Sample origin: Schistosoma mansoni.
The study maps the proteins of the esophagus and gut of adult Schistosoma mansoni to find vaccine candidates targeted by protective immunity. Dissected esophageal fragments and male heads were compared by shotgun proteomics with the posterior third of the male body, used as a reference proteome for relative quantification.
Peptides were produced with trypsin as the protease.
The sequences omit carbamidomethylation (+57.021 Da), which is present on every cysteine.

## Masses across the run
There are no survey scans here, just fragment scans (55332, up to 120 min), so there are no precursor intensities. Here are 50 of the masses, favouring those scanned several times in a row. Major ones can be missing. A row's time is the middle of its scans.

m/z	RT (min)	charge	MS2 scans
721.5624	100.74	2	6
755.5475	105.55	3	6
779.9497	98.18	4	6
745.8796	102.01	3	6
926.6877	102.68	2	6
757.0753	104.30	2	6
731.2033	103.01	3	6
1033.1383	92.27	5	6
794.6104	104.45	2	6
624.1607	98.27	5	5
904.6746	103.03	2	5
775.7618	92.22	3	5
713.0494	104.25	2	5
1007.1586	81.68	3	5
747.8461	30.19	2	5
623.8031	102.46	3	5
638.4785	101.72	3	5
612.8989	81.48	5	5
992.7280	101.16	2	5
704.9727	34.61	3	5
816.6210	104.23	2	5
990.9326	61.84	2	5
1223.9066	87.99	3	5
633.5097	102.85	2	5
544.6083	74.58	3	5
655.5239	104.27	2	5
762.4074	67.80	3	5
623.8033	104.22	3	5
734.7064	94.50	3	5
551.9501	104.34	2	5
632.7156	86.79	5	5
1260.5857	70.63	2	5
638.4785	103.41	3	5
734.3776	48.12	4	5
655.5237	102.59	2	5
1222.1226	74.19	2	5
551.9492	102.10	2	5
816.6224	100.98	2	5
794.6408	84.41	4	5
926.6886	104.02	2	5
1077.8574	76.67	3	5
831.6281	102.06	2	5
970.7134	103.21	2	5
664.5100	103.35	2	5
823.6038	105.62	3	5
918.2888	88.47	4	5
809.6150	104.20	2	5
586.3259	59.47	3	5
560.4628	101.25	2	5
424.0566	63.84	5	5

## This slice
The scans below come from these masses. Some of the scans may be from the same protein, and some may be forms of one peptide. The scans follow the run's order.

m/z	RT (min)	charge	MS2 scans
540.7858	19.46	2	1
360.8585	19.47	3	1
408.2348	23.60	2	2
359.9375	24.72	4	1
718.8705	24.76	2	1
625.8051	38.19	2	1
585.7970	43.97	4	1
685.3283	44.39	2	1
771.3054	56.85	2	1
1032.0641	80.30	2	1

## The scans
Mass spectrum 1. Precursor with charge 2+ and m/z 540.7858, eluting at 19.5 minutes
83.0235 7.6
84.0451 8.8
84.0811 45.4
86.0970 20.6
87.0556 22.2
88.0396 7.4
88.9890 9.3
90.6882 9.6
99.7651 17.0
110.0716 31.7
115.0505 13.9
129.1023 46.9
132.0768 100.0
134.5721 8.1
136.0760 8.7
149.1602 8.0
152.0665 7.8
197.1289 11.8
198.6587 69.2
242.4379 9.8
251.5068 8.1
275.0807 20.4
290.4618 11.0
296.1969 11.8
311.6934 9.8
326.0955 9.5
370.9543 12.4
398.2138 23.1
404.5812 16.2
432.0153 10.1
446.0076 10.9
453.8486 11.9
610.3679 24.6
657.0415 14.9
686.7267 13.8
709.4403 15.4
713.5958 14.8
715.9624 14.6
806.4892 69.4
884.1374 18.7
Matched peaks: y3 +HNK at 398.2138, y5 +VI at 610.3679, y6 +V at 709.4403, y7 +P at 806.4892, b2 +NC at 275.0807, y1-H2O at 129.1023, a1 at 87.0556, internal PVV at 296.1969, imm K-NH3 at 84.0811, imm L/I at 86.0970, imm H at 110.0716
Plausible peptides:
  NCPVVIHNK	confident
Protein: DUF4206 domain-containing protein (G4VNP8)

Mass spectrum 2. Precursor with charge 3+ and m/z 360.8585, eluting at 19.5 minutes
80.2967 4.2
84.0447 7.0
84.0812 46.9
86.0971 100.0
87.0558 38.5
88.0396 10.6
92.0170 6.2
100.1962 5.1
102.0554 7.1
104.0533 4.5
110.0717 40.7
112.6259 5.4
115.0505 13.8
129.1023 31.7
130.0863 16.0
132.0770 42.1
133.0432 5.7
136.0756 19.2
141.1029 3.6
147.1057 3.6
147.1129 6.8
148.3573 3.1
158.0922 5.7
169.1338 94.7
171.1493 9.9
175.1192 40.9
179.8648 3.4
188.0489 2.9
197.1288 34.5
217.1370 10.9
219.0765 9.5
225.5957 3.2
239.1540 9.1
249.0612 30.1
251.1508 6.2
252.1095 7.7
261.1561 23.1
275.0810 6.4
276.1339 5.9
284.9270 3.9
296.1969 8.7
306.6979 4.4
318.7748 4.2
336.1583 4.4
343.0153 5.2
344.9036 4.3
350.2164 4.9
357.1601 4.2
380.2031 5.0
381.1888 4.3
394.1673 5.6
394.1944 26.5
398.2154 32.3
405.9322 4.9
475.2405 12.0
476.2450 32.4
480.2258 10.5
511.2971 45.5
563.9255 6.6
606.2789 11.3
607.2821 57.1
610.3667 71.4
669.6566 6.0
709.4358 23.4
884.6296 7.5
Same neutral mass as scan 1, at another charge and at about the same time. Shared peaks include that scan's b2, y3, y5 and y6.
Matched peaks: y1 +K at 147.1129, y2 +N at 261.1561, y3 +H at 398.2154, y4 +I at 511.2971, y5 +V at 610.3667, y6 +V at 709.4358, b2 +NC at 275.0810, y1-H2O at 129.1023, y1-NH3 at 130.0863, y3-H2O at 380.2031, y3-NH3 at 381.1888, a1 at 87.0558, internal PVV at 296.1969, internal VIH at 350.2164, internal CPV at 357.1601, imm K-NH3 at 84.0812, imm L/I at 86.0971, imm H at 110.0717, imm C(cam) at 133.0432
Plausible peptides:
  NCPVVIHNK	confident
Protein: DUF4206 domain-containing protein (G4VNP8)

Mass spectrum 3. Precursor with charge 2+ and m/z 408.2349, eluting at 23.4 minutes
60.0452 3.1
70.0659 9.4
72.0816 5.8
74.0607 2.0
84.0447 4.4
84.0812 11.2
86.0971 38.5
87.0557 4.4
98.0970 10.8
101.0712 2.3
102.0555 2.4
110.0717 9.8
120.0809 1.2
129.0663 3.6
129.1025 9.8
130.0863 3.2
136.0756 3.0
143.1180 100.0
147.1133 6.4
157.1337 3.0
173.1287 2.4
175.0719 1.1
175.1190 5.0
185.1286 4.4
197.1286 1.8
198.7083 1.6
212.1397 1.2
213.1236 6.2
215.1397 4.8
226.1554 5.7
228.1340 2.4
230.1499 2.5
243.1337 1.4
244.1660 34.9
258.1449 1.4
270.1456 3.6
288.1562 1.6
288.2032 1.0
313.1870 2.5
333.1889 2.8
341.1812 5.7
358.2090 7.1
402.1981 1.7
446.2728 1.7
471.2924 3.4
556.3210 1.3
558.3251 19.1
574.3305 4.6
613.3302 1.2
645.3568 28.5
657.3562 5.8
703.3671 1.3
Matched peaks: y1 +K at 147.1133, y4 +PIN at 471.2924, y5 +S at 558.3251, b2 +KE at 258.1449, y1-H2O at 129.1025, y1-NH3 at 130.0863, a2 at 230.1499, imm S at 60.0452, imm P at 70.0659, imm E-H2O at 84.0447, imm K-NH3 at 84.0812, imm L/I at 86.0971, imm N at 87.0557, imm E at 102.0555
Plausible peptides:
  KESPINK	doubtful
  TDLKNPK	doubtful
More than one peptide fits the precursor and some of the fragments.
Protein: Uncharacterized protein (A0A5K4F4M3), if the peptide is right

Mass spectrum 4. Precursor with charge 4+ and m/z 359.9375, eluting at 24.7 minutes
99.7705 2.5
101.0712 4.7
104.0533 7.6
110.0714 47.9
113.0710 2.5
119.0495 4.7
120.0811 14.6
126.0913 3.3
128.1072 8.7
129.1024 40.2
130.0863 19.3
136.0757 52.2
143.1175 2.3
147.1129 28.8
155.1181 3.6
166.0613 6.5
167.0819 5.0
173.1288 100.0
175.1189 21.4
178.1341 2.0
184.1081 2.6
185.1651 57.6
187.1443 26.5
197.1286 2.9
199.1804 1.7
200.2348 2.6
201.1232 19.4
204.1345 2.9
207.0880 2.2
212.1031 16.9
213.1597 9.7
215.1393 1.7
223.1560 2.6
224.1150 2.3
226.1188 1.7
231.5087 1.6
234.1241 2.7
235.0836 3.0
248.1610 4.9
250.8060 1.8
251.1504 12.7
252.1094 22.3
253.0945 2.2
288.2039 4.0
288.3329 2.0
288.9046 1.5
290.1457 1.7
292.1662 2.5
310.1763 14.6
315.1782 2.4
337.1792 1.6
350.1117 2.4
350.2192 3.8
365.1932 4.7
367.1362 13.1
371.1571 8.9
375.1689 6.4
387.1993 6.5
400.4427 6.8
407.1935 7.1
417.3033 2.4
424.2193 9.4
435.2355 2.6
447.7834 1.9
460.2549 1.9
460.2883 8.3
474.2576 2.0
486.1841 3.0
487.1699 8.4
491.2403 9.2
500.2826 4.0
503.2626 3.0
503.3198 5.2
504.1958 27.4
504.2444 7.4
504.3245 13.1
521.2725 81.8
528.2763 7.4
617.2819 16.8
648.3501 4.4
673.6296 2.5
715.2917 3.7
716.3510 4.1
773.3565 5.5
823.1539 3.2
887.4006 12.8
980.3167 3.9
Matched peaks: y1 +K at 147.1129, y2 +Y at 310.1763, y3 +N at 424.2193, y4 +P at 521.2725, y6 +HD at 773.3565, y7 +N at 887.4006, b2 +SL at 201.1232, y1-H2O at 129.1024, y1-NH3 at 130.0863, y2-H2O at 292.1662, y3-NH3 at 407.1935, y4-H2O at 503.2626, y4-NH3 at 504.2444, a2 at 173.1288, internal PN-CO at 184.1081, internal LV-CO at 185.1651, internal PN at 212.1031, internal LV at 213.1597, internal IH-CO at 223.1560, internal HN-CO at 224.1150, internal IH at 251.1504, internal HN at 252.1094, internal HD at 253.0945, internal VIH at 350.2192, internal IHN at 365.1932, internal NHD at 367.1362, internal PNY at 375.1689, internal HNHD at 504.1958, imm H at 110.0714, imm Y at 136.0757
Plausible peptides:
  SLVIHNHDPNYK	confident
Protein: Putative lung seven transmembrane receptor (A0A3Q0KSQ0)

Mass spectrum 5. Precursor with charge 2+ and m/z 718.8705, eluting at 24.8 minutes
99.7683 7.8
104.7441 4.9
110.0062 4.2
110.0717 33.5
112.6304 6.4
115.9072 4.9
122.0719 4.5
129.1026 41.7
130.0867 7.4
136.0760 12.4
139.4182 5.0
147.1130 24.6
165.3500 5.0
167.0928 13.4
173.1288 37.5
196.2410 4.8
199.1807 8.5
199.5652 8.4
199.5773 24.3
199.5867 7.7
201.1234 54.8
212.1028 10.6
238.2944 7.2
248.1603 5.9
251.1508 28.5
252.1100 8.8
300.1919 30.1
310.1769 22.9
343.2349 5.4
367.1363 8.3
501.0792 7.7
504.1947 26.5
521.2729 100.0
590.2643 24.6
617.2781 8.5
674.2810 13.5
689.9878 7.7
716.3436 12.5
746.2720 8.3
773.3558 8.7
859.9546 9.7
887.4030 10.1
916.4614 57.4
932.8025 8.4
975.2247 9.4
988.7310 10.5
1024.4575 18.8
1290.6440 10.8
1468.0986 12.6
Same neutral mass as scan 4, at another charge and at about the same time. The peaks in common include that scan's b2, y1, y2, y4, y6 and y7.
Matched peaks: y1 +K at 147.1130, y2 +Y at 310.1769, y4 +PN at 521.2729, y6 +HD at 773.3558, y7 +N at 887.4030, y8 +H at 1024.4575, b2 +SL at 201.1234, b3 +V at 300.1919, b8 at 916.4614, y1-H2O at 129.1026, y1-NH3 at 130.0867, a2 at 173.1288, internal PN at 212.1028, internal IH at 251.1508, internal HN at 252.1100, internal NHD at 367.1363, internal HNHD at 504.1947, imm H at 110.0717, imm Y at 136.0760
Plausible peptides:
  SLVIHNHDPNYK	confident
Protein: Putative lung seven transmembrane receptor (A0A3Q0KSQ0)

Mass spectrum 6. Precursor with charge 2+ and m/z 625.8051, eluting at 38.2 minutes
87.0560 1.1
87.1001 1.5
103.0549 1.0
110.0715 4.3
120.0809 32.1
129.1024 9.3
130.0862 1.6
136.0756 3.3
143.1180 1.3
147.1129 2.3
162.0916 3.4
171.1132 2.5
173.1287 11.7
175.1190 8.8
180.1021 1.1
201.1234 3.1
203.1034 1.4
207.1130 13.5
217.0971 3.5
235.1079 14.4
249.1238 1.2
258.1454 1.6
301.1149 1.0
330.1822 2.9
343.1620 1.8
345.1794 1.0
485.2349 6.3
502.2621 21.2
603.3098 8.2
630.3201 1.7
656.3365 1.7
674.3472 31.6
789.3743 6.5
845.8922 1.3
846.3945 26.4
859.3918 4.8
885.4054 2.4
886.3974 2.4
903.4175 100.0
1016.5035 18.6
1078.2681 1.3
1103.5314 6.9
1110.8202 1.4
Matched peaks: y1 +R at 175.1190, y4 +PTE at 502.2621, y5 +T at 603.3098, y6 +A at 674.3472, y7 +D at 789.3743, y9 +GG at 903.4175, y10 +I at 1016.5035, y11 +S at 1103.5314, b2 +FS at 235.1079, b9 at 846.3945, y4-NH3 at 485.2349, y6-H2O at 656.3365, y9-H2O at 885.4054, y9-NH3 at 886.3974, b2-H2O at 217.0971, b3-H2O at 330.1822, a2 at 207.1130, internal IG-CO at 143.1180, internal IG at 171.1132, internal SI-CO at 173.1287, internal SI at 201.1234, internal SIG at 258.1454, internal GGDA at 301.1149, internal IGGD at 343.1620, imm F at 120.0809
Plausible peptides:
  FSIGGDATPTER	confident
Protein: Putative sj-Ts4 protein (A0A3Q0KCB2)

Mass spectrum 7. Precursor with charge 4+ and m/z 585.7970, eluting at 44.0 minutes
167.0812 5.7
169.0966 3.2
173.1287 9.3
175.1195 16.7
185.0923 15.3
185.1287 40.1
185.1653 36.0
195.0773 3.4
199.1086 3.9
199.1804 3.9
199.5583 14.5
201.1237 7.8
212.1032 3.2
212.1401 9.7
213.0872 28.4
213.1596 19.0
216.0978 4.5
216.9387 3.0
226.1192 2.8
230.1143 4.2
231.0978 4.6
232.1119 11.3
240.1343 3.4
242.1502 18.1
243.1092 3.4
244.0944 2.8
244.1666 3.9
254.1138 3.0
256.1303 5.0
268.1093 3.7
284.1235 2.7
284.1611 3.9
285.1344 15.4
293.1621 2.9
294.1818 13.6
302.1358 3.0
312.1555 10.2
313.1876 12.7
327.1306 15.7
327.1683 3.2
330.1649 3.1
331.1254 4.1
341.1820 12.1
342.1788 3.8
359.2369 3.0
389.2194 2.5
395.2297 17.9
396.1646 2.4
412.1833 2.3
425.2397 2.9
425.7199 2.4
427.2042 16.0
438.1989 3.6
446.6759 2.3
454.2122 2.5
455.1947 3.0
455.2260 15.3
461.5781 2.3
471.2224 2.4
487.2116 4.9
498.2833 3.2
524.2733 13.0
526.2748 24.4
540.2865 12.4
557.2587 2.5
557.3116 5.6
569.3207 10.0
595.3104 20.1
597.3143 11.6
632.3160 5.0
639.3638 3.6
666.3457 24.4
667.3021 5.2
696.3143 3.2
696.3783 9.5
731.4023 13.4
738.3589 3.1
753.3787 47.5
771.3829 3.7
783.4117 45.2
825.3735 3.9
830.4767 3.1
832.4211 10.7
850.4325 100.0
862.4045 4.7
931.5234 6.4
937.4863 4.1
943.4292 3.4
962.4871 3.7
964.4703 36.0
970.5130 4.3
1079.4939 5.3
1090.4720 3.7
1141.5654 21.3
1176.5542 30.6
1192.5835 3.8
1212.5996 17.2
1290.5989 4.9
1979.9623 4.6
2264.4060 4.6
Matched peaks: y2 +FK at 294.1818, y3 +T at 395.2297, y4 +E at 524.2733, y5 +A at 595.3104, y6 +A at 666.3457, y7 +S at 753.3787, y8 +P at 850.4325, y8++ at 425.7199, y9 +N at 964.4703, y10 +D at 1079.4939, y11 +P at 1176.5542, y12 +N at 1290.5989, b2 +LA at 185.1287, y8-H2O at 832.4211, internal SAA-H2O at 212.1032, internal SAA at 230.1143, internal PSA at 256.1303, internal AET-H2O at 284.1235, internal AET at 302.1358, internal ALQ at 313.1876, internal NPD at 327.1306, internal PSAA at 327.1683, internal PDK at 341.1820, internal LQF at 389.2194, internal PDKN at 455.2260, internal PSAAET at 557.2587, internal PDKNPD at 667.3021
Plausible peptides:
  LALQFHPDKNPDNPSAAETFK	confident
Protein: J domain-containing protein (A0A5K4FAX5)
Probable second peptide in the scan: LVETVAGDSVSGIVHDR (3+, m/z 585.31): y1 at 175.1195, b2 at 213.1596, y3 at 427.2042, y4 at 526.2748, y6 at 696.3783, y7 at 783.4117, y11 at 1141.5654, y12 at 1212.5996

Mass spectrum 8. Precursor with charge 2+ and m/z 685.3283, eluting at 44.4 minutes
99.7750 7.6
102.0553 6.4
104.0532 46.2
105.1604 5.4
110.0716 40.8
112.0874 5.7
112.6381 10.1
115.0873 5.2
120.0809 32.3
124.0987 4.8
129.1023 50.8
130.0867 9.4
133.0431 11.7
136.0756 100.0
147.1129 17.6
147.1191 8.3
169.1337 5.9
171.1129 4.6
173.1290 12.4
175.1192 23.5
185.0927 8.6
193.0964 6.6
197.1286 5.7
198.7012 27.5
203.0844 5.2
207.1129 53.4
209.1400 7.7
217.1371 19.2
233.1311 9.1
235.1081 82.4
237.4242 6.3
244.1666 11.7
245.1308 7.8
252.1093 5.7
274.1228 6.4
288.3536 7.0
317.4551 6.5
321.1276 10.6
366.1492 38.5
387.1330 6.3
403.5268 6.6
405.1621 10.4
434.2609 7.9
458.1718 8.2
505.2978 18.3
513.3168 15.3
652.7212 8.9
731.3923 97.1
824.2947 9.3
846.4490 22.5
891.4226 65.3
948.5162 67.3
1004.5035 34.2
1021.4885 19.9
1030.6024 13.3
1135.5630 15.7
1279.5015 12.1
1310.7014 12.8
Matched peaks: y1 +K at 147.1129, y4 +SSI at 434.2609, y5 +A at 505.2978, y7 +PE at 731.3923, y8 +C at 891.4226, y9 +L at 1004.5035, b2 +YA at 235.1081, b3 +M at 366.1492, y1-H2O at 129.1023, y1-NH3 at 130.0867, a2 at 207.1129, internal AM at 203.0844, internal ML-CO at 217.1371, internal ML at 245.1308, internal LC at 274.1228, internal CPE at 387.1330, internal MLC at 405.1621, internal CPEA at 458.1718, imm E at 102.0553, imm M at 104.0532, imm C(cam) at 133.0431, imm Y at 136.0756
Plausible peptides:
  YAMLCPEASSIK	confident
Protein: DUF4206 domain-containing protein (G4VNP8)

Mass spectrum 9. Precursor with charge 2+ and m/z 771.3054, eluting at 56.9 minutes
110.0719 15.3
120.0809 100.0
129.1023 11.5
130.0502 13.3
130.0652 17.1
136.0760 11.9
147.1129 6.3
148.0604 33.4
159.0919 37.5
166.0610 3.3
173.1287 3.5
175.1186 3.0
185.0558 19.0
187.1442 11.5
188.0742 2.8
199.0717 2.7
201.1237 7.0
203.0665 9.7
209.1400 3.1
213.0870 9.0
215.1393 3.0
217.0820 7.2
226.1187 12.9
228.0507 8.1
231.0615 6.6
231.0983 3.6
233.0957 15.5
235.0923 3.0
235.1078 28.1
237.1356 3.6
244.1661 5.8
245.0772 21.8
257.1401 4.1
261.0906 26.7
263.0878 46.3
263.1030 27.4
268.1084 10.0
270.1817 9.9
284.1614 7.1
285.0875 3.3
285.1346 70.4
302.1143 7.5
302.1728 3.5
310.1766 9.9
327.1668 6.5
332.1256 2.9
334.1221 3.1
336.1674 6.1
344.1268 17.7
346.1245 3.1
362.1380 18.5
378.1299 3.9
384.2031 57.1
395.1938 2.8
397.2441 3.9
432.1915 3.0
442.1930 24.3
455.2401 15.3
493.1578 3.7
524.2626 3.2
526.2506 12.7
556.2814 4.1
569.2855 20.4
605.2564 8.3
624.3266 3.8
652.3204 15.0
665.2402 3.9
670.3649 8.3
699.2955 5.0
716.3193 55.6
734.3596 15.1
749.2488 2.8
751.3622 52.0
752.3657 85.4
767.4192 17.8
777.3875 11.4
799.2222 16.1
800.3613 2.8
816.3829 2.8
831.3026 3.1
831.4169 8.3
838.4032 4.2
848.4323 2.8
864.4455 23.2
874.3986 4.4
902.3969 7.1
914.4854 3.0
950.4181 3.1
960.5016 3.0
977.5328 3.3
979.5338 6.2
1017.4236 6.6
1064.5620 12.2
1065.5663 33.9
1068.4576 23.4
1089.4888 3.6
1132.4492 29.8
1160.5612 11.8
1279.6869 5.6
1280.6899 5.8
Matched peaks: nothing assigned
Plausible peptides: not identified
Several fragments fit a peptide of similar m/z: METLSILPQTDYK (2+, m/z 769.89): y1 at 147.1129, b2 at 261.0906, y2 at 310.1766, b3 at 362.1380, y4 at 526.2506, y6 at 751.3622, y7 at 864.4455, y8 at 977.5328, y9 at 1064.5620

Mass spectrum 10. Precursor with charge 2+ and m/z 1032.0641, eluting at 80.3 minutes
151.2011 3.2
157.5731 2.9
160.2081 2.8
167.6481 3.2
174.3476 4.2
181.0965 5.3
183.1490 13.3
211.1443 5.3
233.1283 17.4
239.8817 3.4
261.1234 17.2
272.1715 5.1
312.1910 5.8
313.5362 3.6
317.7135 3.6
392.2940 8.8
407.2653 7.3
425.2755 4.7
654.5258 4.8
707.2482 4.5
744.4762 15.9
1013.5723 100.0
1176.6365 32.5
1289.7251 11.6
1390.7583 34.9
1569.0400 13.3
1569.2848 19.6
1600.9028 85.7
Matched peaks: y2 +PR at 272.1715, y6 at 744.4762, y9 +PGD at 1013.5723, y10 +Y at 1176.6365, y11 +L at 1289.7251, y12 +T at 1390.7583, y14 +PI at 1600.9028, internal PI-CO at 183.1490, internal PI at 211.1443, internal PY-CO at 233.1283, internal PY at 261.1234, internal PIT at 312.1910, internal PITL at 425.2755
Plausible peptides:
  TTPYPITLYPGDLLFVPR	fairly confident
Protein: Putative dachshund homolog (G4VDY8)

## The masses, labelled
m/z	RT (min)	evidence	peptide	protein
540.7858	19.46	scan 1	NCPVVIHNK	DUF4206 domain-containing protein (G4VNP8)
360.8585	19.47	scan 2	NCPVVIHNK	DUF4206 domain-containing protein (G4VNP8)
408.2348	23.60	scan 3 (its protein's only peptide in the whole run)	KESPINK (only a guess)	Uncharacterized protein (A0A5K4F4M3), if the peptide is right (rests on one peptide)
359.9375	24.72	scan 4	SLVIHNHDPNYK	Putative lung seven transmembrane receptor (A0A3Q0KSQ0)
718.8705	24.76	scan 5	SLVIHNHDPNYK	Putative lung seven transmembrane receptor (A0A3Q0KSQ0)
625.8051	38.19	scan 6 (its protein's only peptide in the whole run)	FSIGGDATPTER	Putative sj-Ts4 protein (A0A3Q0KCB2) (rests on one peptide)
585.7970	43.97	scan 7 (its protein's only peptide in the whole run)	LALQFHPDKNPDNPSAAETFK	J domain-containing protein (A0A5K4FAX5) (rests on one peptide)
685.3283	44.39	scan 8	YAMLCPEASSIK	DUF4206 domain-containing protein (G4VNP8)
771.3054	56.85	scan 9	no label	-
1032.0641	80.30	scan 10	TTPYPITLYPGDLLFVPR	Putative dachshund homolog (G4VDY8)

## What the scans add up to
- Scans 1, 2 and 8: 2 peptides of DUF4206 domain-containing protein (G4VNP8). These scans cover residues 143-151 and 357-368 of its 440 residues.